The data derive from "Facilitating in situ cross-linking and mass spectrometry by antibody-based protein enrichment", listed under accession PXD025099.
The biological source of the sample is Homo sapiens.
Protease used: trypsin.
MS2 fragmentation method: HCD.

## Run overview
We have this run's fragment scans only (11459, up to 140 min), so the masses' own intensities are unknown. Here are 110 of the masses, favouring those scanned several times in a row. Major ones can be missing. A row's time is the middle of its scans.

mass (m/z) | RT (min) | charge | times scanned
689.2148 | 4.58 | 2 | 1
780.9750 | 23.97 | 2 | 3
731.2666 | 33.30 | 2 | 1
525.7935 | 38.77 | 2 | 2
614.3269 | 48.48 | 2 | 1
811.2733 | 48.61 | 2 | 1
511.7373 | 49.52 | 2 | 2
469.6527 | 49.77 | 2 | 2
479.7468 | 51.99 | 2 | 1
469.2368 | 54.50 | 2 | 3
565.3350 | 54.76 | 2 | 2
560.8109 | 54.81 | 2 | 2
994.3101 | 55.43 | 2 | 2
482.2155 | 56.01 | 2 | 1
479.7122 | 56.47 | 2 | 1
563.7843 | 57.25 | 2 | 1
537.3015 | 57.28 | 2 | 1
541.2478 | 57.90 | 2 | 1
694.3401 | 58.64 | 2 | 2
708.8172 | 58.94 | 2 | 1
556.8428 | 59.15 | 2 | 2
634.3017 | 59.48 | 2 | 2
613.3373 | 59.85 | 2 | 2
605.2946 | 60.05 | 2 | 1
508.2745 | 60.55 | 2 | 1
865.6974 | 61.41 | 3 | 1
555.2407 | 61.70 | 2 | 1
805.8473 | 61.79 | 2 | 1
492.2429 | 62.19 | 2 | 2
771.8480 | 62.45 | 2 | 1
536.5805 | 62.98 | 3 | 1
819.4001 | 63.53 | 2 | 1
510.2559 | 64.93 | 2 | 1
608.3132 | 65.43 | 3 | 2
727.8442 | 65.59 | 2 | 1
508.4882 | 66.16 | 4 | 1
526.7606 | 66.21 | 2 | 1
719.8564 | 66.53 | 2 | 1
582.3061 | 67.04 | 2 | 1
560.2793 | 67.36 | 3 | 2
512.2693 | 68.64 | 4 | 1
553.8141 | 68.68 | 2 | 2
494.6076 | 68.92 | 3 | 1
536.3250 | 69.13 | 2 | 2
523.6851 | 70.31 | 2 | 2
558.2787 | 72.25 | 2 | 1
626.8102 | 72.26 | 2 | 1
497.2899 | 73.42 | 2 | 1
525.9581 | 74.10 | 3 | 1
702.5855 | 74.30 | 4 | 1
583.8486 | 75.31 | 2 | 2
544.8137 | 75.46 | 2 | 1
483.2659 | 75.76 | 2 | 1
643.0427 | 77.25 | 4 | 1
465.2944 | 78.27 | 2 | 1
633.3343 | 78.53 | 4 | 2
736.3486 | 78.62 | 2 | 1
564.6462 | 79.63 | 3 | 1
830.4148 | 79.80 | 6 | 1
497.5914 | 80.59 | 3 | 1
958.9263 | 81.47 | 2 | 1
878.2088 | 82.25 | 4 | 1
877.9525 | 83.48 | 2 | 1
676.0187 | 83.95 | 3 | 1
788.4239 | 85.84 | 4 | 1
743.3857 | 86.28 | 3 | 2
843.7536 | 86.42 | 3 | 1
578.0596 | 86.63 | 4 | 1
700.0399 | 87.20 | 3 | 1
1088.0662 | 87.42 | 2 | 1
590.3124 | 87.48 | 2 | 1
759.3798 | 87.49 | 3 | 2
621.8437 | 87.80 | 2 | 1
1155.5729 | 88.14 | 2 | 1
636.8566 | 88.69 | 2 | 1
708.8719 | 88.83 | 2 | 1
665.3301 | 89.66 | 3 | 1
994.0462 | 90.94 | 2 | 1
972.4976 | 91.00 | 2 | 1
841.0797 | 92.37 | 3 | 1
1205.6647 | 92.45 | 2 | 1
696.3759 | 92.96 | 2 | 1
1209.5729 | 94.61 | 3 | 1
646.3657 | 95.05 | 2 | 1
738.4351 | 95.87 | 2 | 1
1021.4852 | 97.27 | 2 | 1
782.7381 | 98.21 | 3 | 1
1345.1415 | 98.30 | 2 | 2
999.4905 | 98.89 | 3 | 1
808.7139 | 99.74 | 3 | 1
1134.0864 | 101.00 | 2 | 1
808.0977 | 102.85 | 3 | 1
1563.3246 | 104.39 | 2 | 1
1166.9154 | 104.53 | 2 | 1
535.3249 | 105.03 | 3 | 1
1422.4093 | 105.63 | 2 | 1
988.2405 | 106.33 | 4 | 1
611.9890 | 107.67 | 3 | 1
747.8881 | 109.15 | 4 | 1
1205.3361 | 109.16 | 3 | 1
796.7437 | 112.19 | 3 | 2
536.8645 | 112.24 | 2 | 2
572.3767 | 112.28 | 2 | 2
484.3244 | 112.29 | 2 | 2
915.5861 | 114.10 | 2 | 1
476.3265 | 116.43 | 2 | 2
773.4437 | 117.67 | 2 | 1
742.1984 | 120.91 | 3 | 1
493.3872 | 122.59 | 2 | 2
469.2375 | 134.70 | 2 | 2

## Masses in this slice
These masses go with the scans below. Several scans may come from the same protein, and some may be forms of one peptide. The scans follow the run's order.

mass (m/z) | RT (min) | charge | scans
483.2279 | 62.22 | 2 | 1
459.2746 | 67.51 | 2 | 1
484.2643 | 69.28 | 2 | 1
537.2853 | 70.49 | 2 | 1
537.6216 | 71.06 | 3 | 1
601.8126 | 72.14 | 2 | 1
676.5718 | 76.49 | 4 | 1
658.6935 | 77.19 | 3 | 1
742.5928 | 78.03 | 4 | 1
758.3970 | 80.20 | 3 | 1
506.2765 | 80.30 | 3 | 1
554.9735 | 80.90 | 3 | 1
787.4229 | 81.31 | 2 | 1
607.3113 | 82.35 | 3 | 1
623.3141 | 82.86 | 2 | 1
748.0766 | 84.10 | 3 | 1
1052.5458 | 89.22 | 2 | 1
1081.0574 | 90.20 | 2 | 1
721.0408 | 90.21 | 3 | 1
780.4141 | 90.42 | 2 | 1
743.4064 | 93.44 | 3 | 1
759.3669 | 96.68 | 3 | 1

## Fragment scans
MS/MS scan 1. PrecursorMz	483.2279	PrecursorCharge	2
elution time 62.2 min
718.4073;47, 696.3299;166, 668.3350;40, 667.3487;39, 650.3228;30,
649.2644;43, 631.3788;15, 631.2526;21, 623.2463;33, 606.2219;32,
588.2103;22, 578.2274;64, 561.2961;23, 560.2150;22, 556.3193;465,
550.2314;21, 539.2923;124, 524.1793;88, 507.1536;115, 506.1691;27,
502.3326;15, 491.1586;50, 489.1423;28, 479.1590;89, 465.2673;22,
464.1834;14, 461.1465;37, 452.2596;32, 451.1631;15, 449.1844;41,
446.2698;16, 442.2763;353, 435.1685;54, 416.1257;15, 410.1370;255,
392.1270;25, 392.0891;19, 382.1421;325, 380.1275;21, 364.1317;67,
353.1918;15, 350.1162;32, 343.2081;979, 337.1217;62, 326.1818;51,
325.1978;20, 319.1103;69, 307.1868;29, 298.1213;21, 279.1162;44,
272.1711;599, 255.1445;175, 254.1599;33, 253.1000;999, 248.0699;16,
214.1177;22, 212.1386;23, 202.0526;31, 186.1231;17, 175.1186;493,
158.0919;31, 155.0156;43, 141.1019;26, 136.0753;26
Interpretation: WSGYEAPR
Match confidence: 70%
Source protein: Protein mono-ADP-ribosyltransferase PARP14 (PARP14, Q460N5), if the peptide is right
What each peak is: 343.2081 -> y3; 272.1711 -> y2; 175.1186 -> y1; 255.1445 -> y2-NH3; 326.1818 -> y3-NH3; 254.1599 -> y2-H2O; 623.2463 -> b5; 158.0919 -> y1-NH3; 136.0753 -> immonium Y; 325.1978 -> y3-H2O

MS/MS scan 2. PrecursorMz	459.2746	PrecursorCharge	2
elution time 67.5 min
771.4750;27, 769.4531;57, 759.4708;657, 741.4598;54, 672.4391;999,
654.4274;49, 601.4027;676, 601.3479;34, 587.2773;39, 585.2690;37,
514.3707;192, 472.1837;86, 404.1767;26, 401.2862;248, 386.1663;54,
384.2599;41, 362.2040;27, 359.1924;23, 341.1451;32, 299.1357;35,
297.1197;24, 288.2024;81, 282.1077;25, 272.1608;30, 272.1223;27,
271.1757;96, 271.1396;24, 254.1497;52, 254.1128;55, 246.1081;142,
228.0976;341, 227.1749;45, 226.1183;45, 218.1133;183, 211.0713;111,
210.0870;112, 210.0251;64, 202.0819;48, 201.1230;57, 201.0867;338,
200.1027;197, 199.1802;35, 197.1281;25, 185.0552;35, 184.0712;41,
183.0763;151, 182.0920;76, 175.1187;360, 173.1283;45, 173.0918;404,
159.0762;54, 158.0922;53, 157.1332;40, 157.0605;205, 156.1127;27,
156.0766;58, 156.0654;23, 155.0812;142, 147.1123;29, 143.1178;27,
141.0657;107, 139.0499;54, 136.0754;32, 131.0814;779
Interpretation: [+57.0215]-TSASIILR
Match confidence: 85%
Source protein: T-complex protein 1 subunit alpha (TCP1, P17987)
What each peak is: 672.4391 -> y6; 131.0814 -> a1; 601.4027 -> y5; 759.4708 -> y7; 175.1187 -> y1; 228.0976 -> b2-H2O; 401.2862 -> y3; 514.3707 -> y4; 218.1133 -> a2; 246.1081 -> b2; 271.1757 -> y2-NH3; 288.2024 -> y2; 201.1230 -> internal-SI; 386.1663 -> b4-H2O; 159.0762 -> b1; 741.4598 -> y7-H2O; 158.0922 -> y1-NH3; 254.1497 -> internal-ASI-H2O; 654.4274 -> y6-H2O; 173.1283 -> internal-SI-CO; 227.1749 -> internal-II; 384.2599 -> y3-NH3; 299.1357 -> b3-H2O; 199.1802 -> internal-II-CO; 272.1608 -> internal-ASI; 404.1767 -> b4; 359.1924 -> internal-SASI

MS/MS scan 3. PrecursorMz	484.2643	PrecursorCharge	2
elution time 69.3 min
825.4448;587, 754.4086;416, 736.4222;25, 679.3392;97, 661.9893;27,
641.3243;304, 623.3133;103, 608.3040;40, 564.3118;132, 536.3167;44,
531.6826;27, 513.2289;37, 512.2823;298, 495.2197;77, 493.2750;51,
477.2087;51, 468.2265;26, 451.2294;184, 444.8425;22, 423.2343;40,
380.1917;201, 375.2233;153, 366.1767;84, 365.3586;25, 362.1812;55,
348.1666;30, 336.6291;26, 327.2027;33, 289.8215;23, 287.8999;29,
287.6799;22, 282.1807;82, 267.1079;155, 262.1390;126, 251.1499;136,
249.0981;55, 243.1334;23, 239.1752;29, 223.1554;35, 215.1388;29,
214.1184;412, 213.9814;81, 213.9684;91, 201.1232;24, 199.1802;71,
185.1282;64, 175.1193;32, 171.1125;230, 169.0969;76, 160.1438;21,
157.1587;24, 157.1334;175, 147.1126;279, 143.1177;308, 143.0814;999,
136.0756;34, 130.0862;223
Interpretation: [+43.0058]-VAIEHLDK
Match confidence: 90%
Source protein: T-complex protein 1 subunit epsilon (CCT5, P48643)
What each peak is: 143.0814 -> b1; 825.4448 -> y7; 754.4086 -> y6; 214.1184 -> b2; 641.3243 -> y5; 512.2823 -> y4; 147.1126 -> y1; 130.0862 -> y1-NH3; 380.1917 -> internal-IEH; 451.2294 -> internal-AIEH; 157.1334 -> internal-AI-CO; 267.1079 -> internal-EH; 375.2233 -> y3; 251.1499 -> internal-HL; 262.1390 -> y2; 623.3133 -> y5-H2O; 366.1767 -> internal-HLD; 495.2197 -> internal-EHLD; 185.1282 -> internal-AI; 362.1812 -> internal-IEH-H2O; 249.0981 -> internal-EH-H2O; 493.2750 -> internal-IEHL; 223.1554 -> internal-HL-CO; 327.2027 -> b3; 215.1388 -> internal-IE-CO; 243.1334 -> internal-IE

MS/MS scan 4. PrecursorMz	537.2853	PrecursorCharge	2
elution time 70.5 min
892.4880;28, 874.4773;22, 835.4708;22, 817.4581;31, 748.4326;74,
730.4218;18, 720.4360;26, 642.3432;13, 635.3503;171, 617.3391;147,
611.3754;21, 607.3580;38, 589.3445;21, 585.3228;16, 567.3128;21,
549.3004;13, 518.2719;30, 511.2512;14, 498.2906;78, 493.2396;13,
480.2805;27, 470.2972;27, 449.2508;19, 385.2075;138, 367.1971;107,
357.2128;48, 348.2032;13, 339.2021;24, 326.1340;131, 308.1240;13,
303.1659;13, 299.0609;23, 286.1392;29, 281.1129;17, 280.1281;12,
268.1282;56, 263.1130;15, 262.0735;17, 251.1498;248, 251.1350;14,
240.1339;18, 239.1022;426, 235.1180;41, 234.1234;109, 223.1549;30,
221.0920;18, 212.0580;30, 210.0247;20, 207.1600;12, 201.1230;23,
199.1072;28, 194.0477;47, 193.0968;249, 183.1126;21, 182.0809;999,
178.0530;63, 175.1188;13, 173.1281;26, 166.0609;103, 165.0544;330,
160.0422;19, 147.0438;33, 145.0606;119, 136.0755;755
Interpretation: IHPTSVISGY
Match confidence: 99%
Source protein: T-complex protein 1 subunit alpha (TCP1, P17987)
What each peak is: 182.0809 -> y1; 136.0755 -> immonium Y; 239.1022 -> y2; 251.1498 -> b2; 635.3503 -> b6; 617.3391 -> b6-H2O; 385.2075 -> internal-PTSV; 326.1340 -> y3; 145.0606 -> internal-SG; 498.2906 -> internal-PTSVI; 748.4326 -> b7; 268.1282 -> internal-PTS-H2O; 357.2128 -> internal-VISG; 235.1180 -> internal-HP; 607.3580 -> a6; 817.4581 -> b8-H2O; 518.2719 -> b5-H2O; 223.1549 -> a2; 286.1392 -> internal-PTS; 199.1072 -> internal-PT; 892.4880 -> b9; 720.4360 -> a7; 173.1281 -> internal-IS-CO; 201.1230 -> internal-IS; 835.4708 -> b8; 874.4773 -> b9-H2O; 183.1126 -> internal-IS-H2O; 449.2508 -> b4; 221.0920 -> y2-H2O; 730.4218 -> b7-H2O; 585.3228 -> internal-PTSVIS; 308.1240 -> y3-H2O; 348.2032 -> b3

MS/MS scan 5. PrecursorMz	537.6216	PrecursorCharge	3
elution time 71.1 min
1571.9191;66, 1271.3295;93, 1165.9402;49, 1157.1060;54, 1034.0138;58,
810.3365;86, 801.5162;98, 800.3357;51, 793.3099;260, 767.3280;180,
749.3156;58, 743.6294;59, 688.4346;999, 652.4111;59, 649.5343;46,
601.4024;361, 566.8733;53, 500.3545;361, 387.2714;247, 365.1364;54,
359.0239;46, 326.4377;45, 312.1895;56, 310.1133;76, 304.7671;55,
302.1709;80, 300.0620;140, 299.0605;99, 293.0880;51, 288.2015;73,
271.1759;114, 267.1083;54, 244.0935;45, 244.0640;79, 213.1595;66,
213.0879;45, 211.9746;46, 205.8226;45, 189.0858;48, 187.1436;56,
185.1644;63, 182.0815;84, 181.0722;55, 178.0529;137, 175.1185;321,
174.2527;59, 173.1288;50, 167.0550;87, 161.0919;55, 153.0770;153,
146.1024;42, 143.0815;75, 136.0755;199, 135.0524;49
Interpretation: [+43.0058]-HEKEDGAISTIVLR
Match confidence: 85%
Source protein: T-complex protein 1 subunit theta (CCT8, P50990)
What each peak is: 688.4346 -> y6; 601.4024 -> y5; 500.3545 -> y4; 175.1185 -> y1; 793.3099 -> b7-NH3; 387.2714 -> y3; 153.0770 -> a1; 271.1759 -> y2-NH3; 801.5162 -> y7; 810.3365 -> b7; 302.1709 -> internal-IST; 310.1133 -> b2; 288.2015 -> y2; 213.1595 -> internal-IV; 185.1644 -> internal-IV-CO; 181.0722 -> b1; 161.0919 -> internal-ST-CO; 189.0858 -> internal-ST; 244.0935 -> internal-DGA

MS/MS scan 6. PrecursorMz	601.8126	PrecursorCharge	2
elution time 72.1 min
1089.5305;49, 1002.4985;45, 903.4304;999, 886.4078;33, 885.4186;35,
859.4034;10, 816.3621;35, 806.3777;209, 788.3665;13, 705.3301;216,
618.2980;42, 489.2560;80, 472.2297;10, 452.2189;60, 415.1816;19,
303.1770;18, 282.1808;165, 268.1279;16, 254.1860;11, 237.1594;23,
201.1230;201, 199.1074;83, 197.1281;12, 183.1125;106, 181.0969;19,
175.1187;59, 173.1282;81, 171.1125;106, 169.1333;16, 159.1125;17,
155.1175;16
Interpretation: LSVPTSEWQR
Match confidence: 99%
What each peak is: 903.4304 -> y7; 705.3301 -> y5; 806.3777 -> y6; 201.1230 -> b2; 282.1808 -> b3-H2O; 183.1125 -> b2-H2O; 171.1125 -> internal-PT-CO; 199.1074 -> internal-PT; 173.1282 -> a2; 489.2560 -> y3; 452.2189 -> y7²⁺; 175.1187 -> y1; 1089.5305 -> y9; 1002.4985 -> y8; 618.2980 -> y4; 885.4186 -> y7-H2O; 886.4078 -> y7-NH3; 415.1816 -> internal-PTSE; 181.0969 -> internal-PT-H2O; 303.1770 -> y2; 169.1333 -> internal-VP-CO; 788.3665 -> y6-H2O; 197.1281 -> internal-VP; 472.2297 -> y3-NH3

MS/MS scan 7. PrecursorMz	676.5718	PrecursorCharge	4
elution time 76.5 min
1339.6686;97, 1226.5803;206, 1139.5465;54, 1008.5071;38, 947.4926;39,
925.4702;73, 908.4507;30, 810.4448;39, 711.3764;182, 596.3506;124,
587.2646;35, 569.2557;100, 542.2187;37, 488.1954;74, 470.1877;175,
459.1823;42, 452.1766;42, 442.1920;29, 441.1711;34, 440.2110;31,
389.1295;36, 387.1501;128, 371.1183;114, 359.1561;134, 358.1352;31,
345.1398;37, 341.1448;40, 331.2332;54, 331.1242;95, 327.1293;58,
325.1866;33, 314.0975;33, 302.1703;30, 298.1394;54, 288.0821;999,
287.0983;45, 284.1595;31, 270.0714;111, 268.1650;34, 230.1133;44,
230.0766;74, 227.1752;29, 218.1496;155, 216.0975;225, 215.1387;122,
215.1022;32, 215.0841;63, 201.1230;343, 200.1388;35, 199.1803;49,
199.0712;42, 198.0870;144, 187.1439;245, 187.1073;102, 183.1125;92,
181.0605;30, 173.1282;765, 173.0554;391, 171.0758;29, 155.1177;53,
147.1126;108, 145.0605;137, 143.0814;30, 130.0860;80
Interpretation: unknown

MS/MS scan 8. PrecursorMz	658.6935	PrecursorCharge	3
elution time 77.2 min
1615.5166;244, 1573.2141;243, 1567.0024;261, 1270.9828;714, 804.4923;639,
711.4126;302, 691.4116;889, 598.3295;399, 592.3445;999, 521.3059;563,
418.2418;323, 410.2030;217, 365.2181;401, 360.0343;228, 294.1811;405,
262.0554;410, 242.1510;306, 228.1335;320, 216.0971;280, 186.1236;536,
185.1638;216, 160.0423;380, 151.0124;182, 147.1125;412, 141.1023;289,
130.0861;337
Interpretation: [+57.0215]-KVQGGALEDSQLVAGVAFK
Match confidence: 90%
Source protein: T-complex protein 1 subunit eta (CCT7, Q99832)
What each peak is: 592.3445 -> y6; 691.4116 -> y7; 804.4923 -> y8; 521.3059 -> y5; 186.1236 -> b1; 147.1125 -> y1; 294.1811 -> y2; 365.2181 -> y3; 598.3295 -> b6; 130.0861 -> y1-NH3; 228.1335 -> internal-VQ; 242.1510 -> internal-QL; 711.4126 -> b7; 216.0971 -> internal-SQ

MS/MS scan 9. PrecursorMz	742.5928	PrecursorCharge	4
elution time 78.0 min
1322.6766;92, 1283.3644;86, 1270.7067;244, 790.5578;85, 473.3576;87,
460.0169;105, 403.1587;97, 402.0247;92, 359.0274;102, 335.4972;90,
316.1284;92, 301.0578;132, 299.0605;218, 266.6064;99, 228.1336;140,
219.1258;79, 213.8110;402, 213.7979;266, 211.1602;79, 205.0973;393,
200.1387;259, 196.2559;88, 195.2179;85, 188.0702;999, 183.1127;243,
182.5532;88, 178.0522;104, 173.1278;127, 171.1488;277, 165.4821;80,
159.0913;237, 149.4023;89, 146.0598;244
Interpretation: unknown

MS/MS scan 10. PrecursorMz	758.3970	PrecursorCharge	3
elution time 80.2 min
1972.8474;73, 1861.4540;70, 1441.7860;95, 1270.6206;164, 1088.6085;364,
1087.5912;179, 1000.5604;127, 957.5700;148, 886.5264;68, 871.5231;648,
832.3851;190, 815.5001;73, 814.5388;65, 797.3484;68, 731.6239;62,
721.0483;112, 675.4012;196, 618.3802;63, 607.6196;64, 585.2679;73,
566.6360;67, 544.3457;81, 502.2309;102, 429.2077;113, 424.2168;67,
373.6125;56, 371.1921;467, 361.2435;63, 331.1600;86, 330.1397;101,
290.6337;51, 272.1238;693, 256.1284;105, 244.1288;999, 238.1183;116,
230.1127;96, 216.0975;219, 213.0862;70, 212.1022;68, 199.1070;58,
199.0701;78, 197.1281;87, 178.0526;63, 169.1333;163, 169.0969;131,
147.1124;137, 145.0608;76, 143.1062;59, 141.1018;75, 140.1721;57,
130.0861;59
Interpretation: [+57.0215]-DVVMTQTPASVSEPVGGTVTIK
Match confidence: 75%
What each peak is: 244.1288 -> a2; 272.1238 -> b2; 871.5231 -> y9; 371.1921 -> b3; 216.0975 -> internal-GGT; 675.4012 -> y7; 832.3851 -> b7; 1087.5912 -> y11; 169.1333 -> internal-PV-CO; 147.1124 -> y1; 169.0969 -> internal-PA; 1000.5604 -> y10; 238.1183 -> internal-PAS-H2O; 256.1284 -> internal-PAS; 502.2309 -> b4; 230.1127 -> internal-TQ; 1441.7860 -> y15; 197.1281 -> internal-PV; 331.1600 -> internal-TQT; 145.0608 -> a1; 141.1018 -> internal-PA-CO; 585.2679 -> b5-H2O; 212.1022 -> internal-TQ-H2O; 618.3802 -> y6; 361.2435 -> y3; 130.0861 -> y1-NH3; 199.1070 -> internal-TP

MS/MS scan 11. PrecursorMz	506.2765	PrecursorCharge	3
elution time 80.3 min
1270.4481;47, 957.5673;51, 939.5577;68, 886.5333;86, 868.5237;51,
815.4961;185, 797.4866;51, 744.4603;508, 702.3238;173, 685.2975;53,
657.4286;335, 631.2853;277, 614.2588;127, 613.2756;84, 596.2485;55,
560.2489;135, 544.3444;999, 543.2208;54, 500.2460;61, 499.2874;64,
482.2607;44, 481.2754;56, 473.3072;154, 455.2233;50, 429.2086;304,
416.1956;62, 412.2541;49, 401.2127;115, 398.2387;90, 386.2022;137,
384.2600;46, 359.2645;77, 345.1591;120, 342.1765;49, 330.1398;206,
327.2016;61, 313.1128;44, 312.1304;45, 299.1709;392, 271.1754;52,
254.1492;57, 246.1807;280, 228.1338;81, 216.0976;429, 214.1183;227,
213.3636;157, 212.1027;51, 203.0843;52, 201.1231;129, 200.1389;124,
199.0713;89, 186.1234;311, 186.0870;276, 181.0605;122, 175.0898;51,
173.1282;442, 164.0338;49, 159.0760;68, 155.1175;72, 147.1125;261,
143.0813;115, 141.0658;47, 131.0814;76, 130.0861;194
Interpretation: SQNVMAAASIANIVK
Match confidence: 99%
Source protein: T-complex protein 1 subunit alpha (TCP1, P17987)
What each peak is: 544.3444 -> y5; 744.4603 -> y7; 173.1282 -> internal-SI-CO; 216.0976 -> b2; 299.1709 -> internal-IAN; 657.4286 -> y6; 186.1234 -> internal-NV-CO; 429.2086 -> b4; 246.1807 -> y2; 631.2853 -> b6; 186.0870 -> internal-AN; 147.1125 -> y1; 214.1183 -> internal-NV; 330.1398 -> b3; 130.0861 -> y1-NH3; 815.4961 -> y8; 702.3238 -> b7; 473.3072 -> y4; 386.2022 -> internal-SIAN; 560.2489 -> b5; 201.1231 -> internal-SI; 614.2588 -> b6-NH3; 200.1389 -> internal-NI-CO; 345.1591 -> internal-NVM; 143.0813 -> internal-AA; 401.2127 -> a4; 398.2387 -> internal-ANIV; 199.0713 -> b2-NH3; 886.5333 -> y9; 613.2756 -> b6-H2O; 228.1338 -> internal-NI; 359.2645 -> y3; 131.0814 -> internal-AS-CO; 939.5577 -> y10-H2O; 159.0760 -> internal-AS; 416.1956 -> internal-NVMA; 327.2016 -> internal-NIV; 543.2208 -> b5-NH3; 685.2975 -> b7-NH3; 203.0843 -> internal-MA; 868.5237 -> y9-H2O; 957.5673 -> y10; 175.0898 -> internal-MA-CO; 797.4866 -> y8-H2O; 342.1765 -> internal-QNV; 412.2541 -> internal-IANI; 141.0658 -> internal-AS-H2O; 312.1304 -> b3-H2O; 313.1128 -> b3-NH3

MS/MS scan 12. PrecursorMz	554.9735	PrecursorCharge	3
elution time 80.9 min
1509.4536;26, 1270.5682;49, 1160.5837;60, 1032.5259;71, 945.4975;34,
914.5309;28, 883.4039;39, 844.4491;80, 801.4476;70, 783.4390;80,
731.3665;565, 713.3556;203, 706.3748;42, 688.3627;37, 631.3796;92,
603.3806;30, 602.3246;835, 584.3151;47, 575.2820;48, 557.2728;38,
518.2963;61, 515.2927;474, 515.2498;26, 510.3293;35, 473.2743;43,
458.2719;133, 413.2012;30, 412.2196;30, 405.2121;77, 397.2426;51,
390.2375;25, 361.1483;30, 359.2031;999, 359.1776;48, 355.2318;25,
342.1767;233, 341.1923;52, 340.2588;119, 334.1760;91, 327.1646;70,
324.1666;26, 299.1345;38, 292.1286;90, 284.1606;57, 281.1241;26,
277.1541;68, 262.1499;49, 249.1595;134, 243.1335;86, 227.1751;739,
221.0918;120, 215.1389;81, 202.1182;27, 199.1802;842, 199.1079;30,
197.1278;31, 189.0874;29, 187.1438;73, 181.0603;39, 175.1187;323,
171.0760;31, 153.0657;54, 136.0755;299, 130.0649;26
Interpretation: LLIYAASSLQ[+0.9840]SGVPSR
Match confidence: 99%
Source protein: Immunoglobulin kappa variable 1D-12 (IGKV1D-12, P01611) (or a close relative)
What each peak is: 359.2031 -> y3; 199.1802 -> a2; 602.3246 -> y6; 227.1751 -> b2; 731.3665 -> y7; 515.2927 -> y5; 175.1187 -> y1; 136.0755 -> immonium Y; 342.1767 -> y3-NH3; 713.3556 -> y7-H2O; 249.1595 -> internal-IY-CO; 458.2719 -> y4; 340.2588 -> b3; 243.1335 -> internal-LQ[+0.9840]; 215.1389 -> internal-LQ[+0.9840]-CO; 844.4491 -> y8; 801.4476 -> b8-H2O; 277.1541 -> internal-IY; 1160.5837 -> y12; 284.1606 -> internal-VPS; 341.1923 -> y3-H2O; 262.1499 -> y2; 584.3151 -> y6-H2O; 197.1278 -> internal-VP; 914.5309 -> b9-H2O; 390.2375 -> internal-LIY

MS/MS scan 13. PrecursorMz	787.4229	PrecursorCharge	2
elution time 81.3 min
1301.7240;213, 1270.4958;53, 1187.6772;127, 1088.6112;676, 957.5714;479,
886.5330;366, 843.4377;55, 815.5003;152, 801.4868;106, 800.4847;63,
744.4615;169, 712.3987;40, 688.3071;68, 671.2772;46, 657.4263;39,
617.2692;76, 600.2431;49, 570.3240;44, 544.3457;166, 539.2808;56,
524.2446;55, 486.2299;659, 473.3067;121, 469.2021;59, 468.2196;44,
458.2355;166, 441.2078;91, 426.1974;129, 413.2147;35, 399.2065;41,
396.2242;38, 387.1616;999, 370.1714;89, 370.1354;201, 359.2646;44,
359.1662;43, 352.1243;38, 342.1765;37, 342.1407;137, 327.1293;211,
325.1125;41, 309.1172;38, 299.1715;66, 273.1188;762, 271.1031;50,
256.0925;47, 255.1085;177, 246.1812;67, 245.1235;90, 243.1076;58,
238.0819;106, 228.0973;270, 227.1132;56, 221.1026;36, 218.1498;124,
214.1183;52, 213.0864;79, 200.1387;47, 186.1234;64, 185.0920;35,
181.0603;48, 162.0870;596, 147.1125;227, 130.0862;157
Relative to scan 11, this peptide measures about 57.02 Da heavier. Shared peaks include that scan's y3, y4, y5, y6, y7, y8, y9 and y10. Moved by the same mass: scan 11's b2 to 273.1188, b3 to 387.1616, b4 to 486.2299, b5 to 617.2692, b6 to 688.3071.
Interpretation: [+57.0215]-SQNVMAAASIANIVK
Match confidence: 60%
Source protein: T-complex protein 1 subunit alpha (TCP1, P17987), if the peptide is right
What each peak is: 387.1616 -> b3; 273.1188 -> b2; 1088.6112 -> y11; 486.2299 -> b4; 957.5714 -> y10; 886.5330 -> y9; 147.1125 -> y1; 1301.7240 -> y13; 370.1354 -> b3-NH3; 255.1085 -> b2-H2O; 744.4615 -> y7; 458.2355 -> a4; 544.3457 -> y5; 130.0862 -> y1-NH3; 815.5003 -> y8; 1187.6772 -> y12; 473.3067 -> y4; 245.1235 -> a2; 617.2692 -> b5; 688.3071 -> b6; 246.1812 -> y2; 299.1715 -> internal-IAN; 186.1234 -> internal-NV-CO; 469.2021 -> b4-NH3; 243.1076 -> internal-QN; 214.1183 -> internal-NV; 600.2431 -> b5-NH3; 256.0925 -> b2-NH3; 671.2772 -> b6-NH3; 359.2646 -> y3; 468.2196 -> b4-H2O; 359.1662 -> a3; 657.4263 -> y6; 342.1765 -> internal-QNV

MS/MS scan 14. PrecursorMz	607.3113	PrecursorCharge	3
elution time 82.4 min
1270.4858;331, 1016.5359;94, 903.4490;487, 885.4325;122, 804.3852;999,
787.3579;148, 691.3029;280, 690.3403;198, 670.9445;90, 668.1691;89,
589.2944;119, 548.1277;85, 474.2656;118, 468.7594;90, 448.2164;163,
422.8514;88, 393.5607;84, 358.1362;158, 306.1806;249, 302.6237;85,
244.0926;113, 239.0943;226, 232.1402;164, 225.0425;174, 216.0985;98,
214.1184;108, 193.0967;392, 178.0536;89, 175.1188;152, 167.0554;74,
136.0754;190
Interpretation: [+57.0215]-YINENLIVNTDELGR
Match confidence: 75%
Source protein: T-complex protein 1 subunit alpha (TCP1, P17987), if the peptide is right
What each peak is: 804.3852 -> b6; 903.4490 -> y8; 193.0967 -> a1; 691.3029 -> b5; 306.1806 -> a2; 690.3403 -> y6; 136.0754 -> immonium Y; 232.1402 -> y2; 448.2164 -> b3; 358.1362 -> internal-NEN; 175.1188 -> y1; 787.3579 -> b6-NH3; 885.4325 -> y8-H2O; 589.2944 -> y5; 474.2656 -> y4; 244.0926 -> internal-NE; 214.1184 -> internal-VN; 216.0985 -> internal-NT; 1016.5359 -> b8

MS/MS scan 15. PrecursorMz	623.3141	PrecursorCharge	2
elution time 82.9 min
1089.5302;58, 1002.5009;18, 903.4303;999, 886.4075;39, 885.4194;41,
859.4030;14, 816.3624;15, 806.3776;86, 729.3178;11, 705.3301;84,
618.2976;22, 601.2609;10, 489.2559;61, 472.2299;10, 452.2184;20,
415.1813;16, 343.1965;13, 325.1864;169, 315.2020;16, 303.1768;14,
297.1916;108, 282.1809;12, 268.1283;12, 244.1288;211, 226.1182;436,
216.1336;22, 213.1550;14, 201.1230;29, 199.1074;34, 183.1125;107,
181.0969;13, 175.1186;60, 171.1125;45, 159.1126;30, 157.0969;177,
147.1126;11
Relative to scan 6, this peptide measures about 43.00 Da heavier. Recurring here: that scan's y3, y4, y5, y6, y7, y7²⁺, y8 and y9. Moved by the same mass: that scan's b2 to 244.1288.
Interpretation: [+43.0058]-LSVPTSEWQR
Match confidence: 90%
What each peak is: 903.4303 -> y7; 226.1182 -> b2-H2O; 244.1288 -> b2; 157.0969 -> b1; 325.1864 -> b3-H2O; 806.3776 -> y6; 705.3301 -> y5; 489.2559 -> y3; 175.1186 -> y1; 1089.5302 -> y9; 171.1125 -> internal-PT-CO; 885.4194 -> y7-H2O; 886.4075 -> y7-NH3; 199.1074 -> internal-PT; 216.1336 -> a2; 618.2976 -> y4; 452.2184 -> y7²⁺; 1002.5009 -> y8; 415.1813 -> internal-PTSE; 315.2020 -> a3; 303.1768 -> y2; 181.0969 -> internal-PT-H2O; 343.1965 -> b3; 729.3178 -> internal-PTSEWQ; 601.2609 -> internal-PTSEW; 472.2299 -> y3-NH3

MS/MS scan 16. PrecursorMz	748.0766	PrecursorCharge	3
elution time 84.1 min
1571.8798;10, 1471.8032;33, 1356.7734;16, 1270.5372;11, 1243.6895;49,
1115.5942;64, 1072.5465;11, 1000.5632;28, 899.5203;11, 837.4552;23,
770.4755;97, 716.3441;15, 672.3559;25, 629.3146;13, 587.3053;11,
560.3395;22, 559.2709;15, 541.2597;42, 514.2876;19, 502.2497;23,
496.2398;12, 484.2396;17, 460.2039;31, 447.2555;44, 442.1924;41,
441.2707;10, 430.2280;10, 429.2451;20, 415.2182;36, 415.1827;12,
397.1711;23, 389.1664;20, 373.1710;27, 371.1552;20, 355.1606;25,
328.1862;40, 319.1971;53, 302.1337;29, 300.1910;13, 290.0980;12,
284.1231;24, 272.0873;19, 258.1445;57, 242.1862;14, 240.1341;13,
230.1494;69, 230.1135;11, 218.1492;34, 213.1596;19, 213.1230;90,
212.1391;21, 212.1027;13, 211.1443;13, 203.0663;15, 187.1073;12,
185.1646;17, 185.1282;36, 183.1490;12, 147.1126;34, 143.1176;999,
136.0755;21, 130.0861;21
Interpretation: [+57.0215]-ISDSVLVDIKDTEPLIQTAK
Match confidence: 75%
Source protein: T-complex protein 1 subunit epsilon (CCT5, P48643), if the peptide is right
What each peak is: 143.1176 -> a1; 770.4755 -> y7; 230.1494 -> a2; 1115.5942 -> y10; 258.1445 -> b2; 319.1971 -> y3; 1243.6895 -> y11; 447.2555 -> y4; 541.2597 -> b5-H2O; 442.1924 -> b4-H2O; 328.1862 -> internal-LVD; 415.2182 -> internal-DSVL; 147.1126 -> y1; 218.1492 -> y2; 1471.8032 -> y13; 460.2039 -> b4; 302.1337 -> internal-DSV; 1000.5632 -> y9; 373.1710 -> b3; 672.3559 -> b6; 355.1606 -> b3-H2O; 284.1231 -> internal-DSV-H2O; 560.3395 -> y5; 130.0861 -> y1-NH3; 389.1664 -> internal-SDSV; 429.2451 -> y4-H2O; 213.1596 -> internal-VL; 272.0873 -> internal-SDS-H2O; 185.1646 -> internal-VL-CO; 1356.7734 -> y12; 203.0663 -> internal-SD; 559.2709 -> b5; 242.1862 -> internal-IK; 240.1341 -> b2-H2O; 212.1027 -> internal-QT-H2O; 211.1443 -> internal-PL; 300.1910 -> internal-SVL; 187.1073 -> internal-SV; 290.0980 -> internal-SDS; 183.1490 -> internal-PL-CO; 230.1135 -> internal-QT; 899.5203 -> y8; 430.2280 -> y4-NH3; 441.2707 -> internal-LVDI

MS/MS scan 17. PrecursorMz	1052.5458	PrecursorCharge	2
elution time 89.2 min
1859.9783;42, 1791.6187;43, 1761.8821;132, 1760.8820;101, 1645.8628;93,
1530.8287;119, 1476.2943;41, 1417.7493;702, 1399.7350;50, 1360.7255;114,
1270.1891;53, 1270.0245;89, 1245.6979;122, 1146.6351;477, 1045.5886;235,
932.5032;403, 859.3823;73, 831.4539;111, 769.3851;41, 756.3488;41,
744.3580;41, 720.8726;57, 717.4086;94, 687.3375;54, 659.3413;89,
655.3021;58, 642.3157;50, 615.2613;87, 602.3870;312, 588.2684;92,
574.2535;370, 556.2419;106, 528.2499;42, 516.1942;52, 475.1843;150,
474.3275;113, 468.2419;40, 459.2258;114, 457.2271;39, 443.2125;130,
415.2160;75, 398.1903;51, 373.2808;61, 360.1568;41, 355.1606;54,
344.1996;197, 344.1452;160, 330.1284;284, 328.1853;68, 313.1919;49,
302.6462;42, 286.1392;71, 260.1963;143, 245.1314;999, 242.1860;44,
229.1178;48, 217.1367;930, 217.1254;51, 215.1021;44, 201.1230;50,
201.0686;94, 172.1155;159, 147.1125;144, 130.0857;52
Interpretation: MLVDDIGDVTITNDGATILK
Match confidence: 99%
Source protein: T-complex protein 1 subunit alpha (TCP1, P17987)
What each peak is: 245.1314 -> b2; 217.1367 -> a2; 1417.7493 -> y14; 1146.6351 -> y11; 932.5032 -> y9; 574.2535 -> b5; 602.3870 -> y6; 330.1284 -> internal-VDD; 1045.5886 -> y10; 344.1996 -> b3; 344.1452 -> internal-DDI; 147.1125 -> y1; 260.1963 -> y2; 1761.8821 -> y17 13C; 443.2125 -> internal-LVDD; 1245.6979 -> y12; 1530.8287 -> y15; 1360.7255 -> y13; 459.2258 -> b4; 474.3275 -> y4; 831.4539 -> y8; 556.2419 -> b5-H2O; 1760.8820 -> y17; 717.4086 -> y7; 1645.8628 -> y16; 659.3413 -> a6; 859.3823 -> b8; 286.1392 -> internal-DIG; 328.1853 -> internal-LVD; 373.2808 -> y3; 687.3375 -> b6; 130.0857 -> y1-NH3; 201.1230 -> internal-VT; 1399.7350 -> y14-H2O; 229.1178 -> internal-DI; 242.1860 -> y2-H2O; 215.1021 -> internal-VD; 744.3580 -> b7

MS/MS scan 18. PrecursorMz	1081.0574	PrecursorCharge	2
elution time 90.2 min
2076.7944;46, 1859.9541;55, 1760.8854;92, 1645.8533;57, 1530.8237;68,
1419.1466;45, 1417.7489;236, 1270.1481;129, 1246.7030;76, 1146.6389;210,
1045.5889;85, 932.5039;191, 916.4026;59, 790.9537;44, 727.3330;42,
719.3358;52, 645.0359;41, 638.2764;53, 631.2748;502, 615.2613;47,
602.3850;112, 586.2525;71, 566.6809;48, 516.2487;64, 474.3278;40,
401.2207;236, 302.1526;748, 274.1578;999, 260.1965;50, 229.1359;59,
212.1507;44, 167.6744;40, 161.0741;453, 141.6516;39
Against scan 17, the neutral mass is about 57.02 Da heavier. Recurring here: scan 17's y6, y9, y10, y11, y14, y15, y16 and y17. Shifted by that mass: scan 17's b2 to 302.1526, b3 to 401.2207, b4 to 516.2487, b5 to 631.2748, b8 to 916.4026.
Interpretation: [+57.0215]-MLVDDIGDVTITNDGATILK
Match confidence: 75%
Source protein: T-complex protein 1 subunit alpha (TCP1, P17987), if the peptide is right
What each peak is: 274.1578 -> a2; 302.1526 -> b2; 631.2748 -> b5; 161.0741 -> a1; 1417.7489 -> y14; 401.2207 -> b3; 1146.6389 -> y11; 932.5039 -> y9; 602.3850 -> y6; 1760.8854 -> y17; 1045.5889 -> y10; 1530.8237 -> y15; 516.2487 -> b4; 916.4026 -> b8; 1645.8533 -> y16; 1859.9541 -> y18; 260.1965 -> y2; 474.3278 -> y4

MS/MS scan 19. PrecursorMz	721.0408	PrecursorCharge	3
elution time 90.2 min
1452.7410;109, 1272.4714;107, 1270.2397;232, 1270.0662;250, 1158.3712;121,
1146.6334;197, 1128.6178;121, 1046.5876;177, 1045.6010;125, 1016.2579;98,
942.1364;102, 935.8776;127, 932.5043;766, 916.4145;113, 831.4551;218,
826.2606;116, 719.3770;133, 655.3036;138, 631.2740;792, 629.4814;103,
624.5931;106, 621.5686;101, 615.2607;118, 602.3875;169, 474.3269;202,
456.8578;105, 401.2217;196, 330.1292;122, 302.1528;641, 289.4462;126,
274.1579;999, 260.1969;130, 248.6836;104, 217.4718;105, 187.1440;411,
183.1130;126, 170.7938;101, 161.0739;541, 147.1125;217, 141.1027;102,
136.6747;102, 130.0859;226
Relative to scan 17, the neutral mass is about 57.02 Da heavier. The peaks in common include that scan's y1, y2, y4, y6, y8, y9 and y11. Shifted by that mass: scan 17's b2 to 302.1528, b3 to 401.2217, b5 to 631.2740, b8 to 916.4145.
Interpretation: [+57.0215]-MLVDDIGDVTITNDGATILK
Match confidence: 75%
Source protein: T-complex protein 1 subunit alpha (TCP1, P17987), if the peptide is right
What each peak is: 274.1579 -> a2; 631.2740 -> b5; 932.5043 -> y9; 302.1528 -> b2; 161.0739 -> a1; 187.1440 -> y3²⁺; 130.0859 -> y1-NH3; 831.4551 -> y8; 147.1125 -> y1; 474.3269 -> y4; 1146.6334 -> y11; 401.2217 -> b3; 602.3875 -> y6; 260.1969 -> y2; 330.1292 -> internal-VDD; 1128.6178 -> y11-H2O; 916.4145 -> b8

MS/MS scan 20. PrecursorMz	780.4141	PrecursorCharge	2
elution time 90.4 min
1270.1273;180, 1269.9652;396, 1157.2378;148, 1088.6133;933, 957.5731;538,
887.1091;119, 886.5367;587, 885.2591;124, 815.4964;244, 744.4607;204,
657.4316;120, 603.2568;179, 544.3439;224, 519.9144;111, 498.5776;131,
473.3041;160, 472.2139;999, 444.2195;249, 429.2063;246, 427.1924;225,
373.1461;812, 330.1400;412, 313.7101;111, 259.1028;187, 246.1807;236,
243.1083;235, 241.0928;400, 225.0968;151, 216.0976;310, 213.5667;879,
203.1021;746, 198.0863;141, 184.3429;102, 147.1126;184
Compared with scan 11, the neutral mass is about 43.01 Da heavier. The peaks in common include scan 11's y2, y4, y5, y6, y7, y8, y9 and y10. Moved by the same mass: that scan's b2 to 259.1028, b3 to 373.1461, b4 to 472.2139, b5 to 603.2568.
Interpretation: [+43.0058]-SQNVMAAASIANIVK
Match confidence: 90%
Source protein: T-complex protein 1 subunit alpha (TCP1, P17987)
What each peak is: 472.2139 -> b4; 1088.6133 -> y11; 373.1461 -> b3; 886.5367 -> y9; 957.5731 -> y10; 241.0928 -> b2-H2O; 444.2195 -> a4; 815.4964 -> y8; 246.1807 -> y2; 243.1083 -> internal-QN; 544.3439 -> y5; 744.4607 -> y7; 259.1028 -> b2; 147.1126 -> y1; 603.2568 -> b5; 473.3041 -> y4; 657.4316 -> y6

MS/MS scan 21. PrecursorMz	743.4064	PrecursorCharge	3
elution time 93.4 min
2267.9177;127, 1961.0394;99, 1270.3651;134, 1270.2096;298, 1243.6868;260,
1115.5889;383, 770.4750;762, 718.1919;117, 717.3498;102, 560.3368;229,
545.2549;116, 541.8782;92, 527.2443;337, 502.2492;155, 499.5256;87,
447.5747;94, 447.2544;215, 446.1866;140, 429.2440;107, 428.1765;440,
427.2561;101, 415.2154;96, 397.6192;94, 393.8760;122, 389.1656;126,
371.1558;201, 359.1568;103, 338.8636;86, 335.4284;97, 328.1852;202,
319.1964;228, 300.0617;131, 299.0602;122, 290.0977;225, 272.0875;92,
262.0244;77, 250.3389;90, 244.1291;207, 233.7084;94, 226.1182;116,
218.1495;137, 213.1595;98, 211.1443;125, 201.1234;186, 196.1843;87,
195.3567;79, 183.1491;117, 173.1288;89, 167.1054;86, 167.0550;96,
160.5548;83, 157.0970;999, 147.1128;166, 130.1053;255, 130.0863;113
Interpretation: [+43.0058]-ISDSVLVDIKDTEPLIQTAK
Match confidence: 90%
Source protein: T-complex protein 1 subunit epsilon (CCT5, P48643)
What each peak is: 157.0970 -> b1; 770.4750 -> y7; 428.1765 -> b4-H2O; 1115.5889 -> y10; 527.2443 -> b5-H2O; 1243.6868 -> y11; 560.3368 -> y5; 319.1964 -> y3; 290.0977 -> internal-SDS; 447.2544 -> y4; 244.1291 -> b2; 328.1852 -> internal-LVD; 201.1234 -> y2-NH3; 147.1128 -> y1; 446.1866 -> b4; 218.1495 -> y2; 389.1656 -> internal-SDSV; 211.1443 -> internal-PL; 183.1491 -> internal-PL-CO; 226.1182 -> b2-H2O; 545.2549 -> b5; 130.0863 -> y1-NH3; 429.2440 -> y4-H2O; 359.1568 -> b3; 427.2561 -> internal-VLVD; 213.1595 -> internal-VL; 415.2154 -> internal-DSVL; 272.0875 -> internal-SDS-H2O

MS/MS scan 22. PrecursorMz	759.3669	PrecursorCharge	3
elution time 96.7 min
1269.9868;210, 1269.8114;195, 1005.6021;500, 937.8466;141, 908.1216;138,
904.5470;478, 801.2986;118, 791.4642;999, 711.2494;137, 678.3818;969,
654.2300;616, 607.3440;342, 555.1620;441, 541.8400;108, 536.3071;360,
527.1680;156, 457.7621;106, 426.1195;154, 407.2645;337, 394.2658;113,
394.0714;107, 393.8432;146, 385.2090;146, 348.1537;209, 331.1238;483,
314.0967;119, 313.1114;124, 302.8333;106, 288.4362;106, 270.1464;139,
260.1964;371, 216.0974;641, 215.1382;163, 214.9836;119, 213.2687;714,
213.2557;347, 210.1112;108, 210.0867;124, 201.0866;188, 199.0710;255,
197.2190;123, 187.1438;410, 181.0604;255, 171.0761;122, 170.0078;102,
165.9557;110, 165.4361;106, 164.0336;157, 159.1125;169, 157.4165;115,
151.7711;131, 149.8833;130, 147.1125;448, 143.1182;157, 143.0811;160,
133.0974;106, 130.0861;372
Interpretation: SQDAEVGDGTTSVTLLAAEFLK, carrying an aluminium ion in place of three protons (+23.958 Da) at an undetermined site
Match confidence: 90%
Source protein: T-complex protein 1 subunit eta (CCT7, Q99832)
What each peak is: 791.4642 -> y7; 678.3818 -> y6; 216.0974 -> b2; 654.2300 -> b6; 1005.6021 -> y9; 331.1238 -> b3; 904.5470 -> y8; 147.1125 -> y1; 555.1620 -> b5; 187.1438 -> internal-TL-CO; 130.0861 -> y1-NH3; 260.1964 -> y2; 536.3071 -> y4; 607.3440 -> y5; 407.2645 -> y3; 199.0710 -> b2-NH3; 348.1537 -> internal-AEF; 201.0866 -> internal-AE; 215.1382 -> internal-TL; 143.0811 -> internal-AA; 527.1680 -> a5; 385.2090 -> internal-LAAE; 711.2494 -> b7; 313.1114 -> b3-H2O; 314.0967 -> b3-NH3

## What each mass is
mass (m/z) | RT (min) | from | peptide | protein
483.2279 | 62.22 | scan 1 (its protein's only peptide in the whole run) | WSGYEAPR (uncertain) | PARP14, if the peptide is right (rests on one peptide)
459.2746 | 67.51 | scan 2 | [+57.0215]-TSASIILR | TCP1
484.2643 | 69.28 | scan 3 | [+43.0058]-VAIEHLDK | CCT5
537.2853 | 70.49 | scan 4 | IHPTSVISGY | TCP1
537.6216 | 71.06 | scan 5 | [+43.0058]-HEKEDGAISTIVLR | CCT8
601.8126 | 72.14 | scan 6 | LSVPTSEWQR | -
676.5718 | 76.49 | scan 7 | not assigned | -
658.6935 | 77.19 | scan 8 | [+57.0215]-KVQGGALEDSQLVAGVAFK | CCT7
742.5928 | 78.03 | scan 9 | not assigned | -
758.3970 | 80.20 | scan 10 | [+57.0215]-DVVMTQTPASVSEPVGGTVTIK (uncertain) | -
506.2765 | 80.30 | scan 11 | SQNVMAAASIANIVK | TCP1
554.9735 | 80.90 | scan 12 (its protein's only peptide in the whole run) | LLIYAASSLQ[+0.9840]SGVPSR | IGKV1D-12 (or a close relative) (rests on one peptide)
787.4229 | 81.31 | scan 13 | [+57.0215]-SQNVMAAASIANIVK (uncertain) | TCP1, if the peptide is right
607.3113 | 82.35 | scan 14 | [+57.0215]-YINENLIVNTDELGR (uncertain) | TCP1, if the peptide is right
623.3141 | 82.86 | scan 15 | [+43.0058]-LSVPTSEWQR | -
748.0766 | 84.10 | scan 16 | [+57.0215]-ISDSVLVDIKDTEPLIQTAK (uncertain) | CCT5, if the peptide is right
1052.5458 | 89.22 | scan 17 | MLVDDIGDVTITNDGATILK | TCP1
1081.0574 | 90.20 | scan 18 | [+57.0215]-MLVDDIGDVTITNDGATILK (uncertain) | TCP1, if the peptide is right
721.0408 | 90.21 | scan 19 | [+57.0215]-MLVDDIGDVTITNDGATILK (uncertain) | TCP1, if the peptide is right
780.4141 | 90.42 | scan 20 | [+43.0058]-SQNVMAAASIANIVK | TCP1
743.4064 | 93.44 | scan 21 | [+43.0058]-ISDSVLVDIKDTEPLIQTAK | CCT5
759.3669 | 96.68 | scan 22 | SQDAEVGDGTTSVTLLAAEFLK, carrying an aluminium ion in place of three protons (+23.958 Da) at an undetermined site | CCT7

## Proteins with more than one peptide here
- Scans 2, 4, 11, 17 and 20: 4 peptides of T-complex protein 1 subunit alpha (TCP1, P17987). These scans cover residues 19-33, 44-63, 112-121 and 371-378 of its 556 residues. Scans 13, 14, 18 and 19 may belong here too.
- Scans 3 and 21: 2 peptides of T-complex protein 1 subunit epsilon (CCT5, P48643). These scans cover residues 143-170 of its 541 residues. Scan 16 may belong here too.
- Scans 8 and 22: 2 peptides of T-complex protein 1 subunit eta (CCT7, Q99832). These scans cover residues 85-106 and 199-217 of its 543 residues.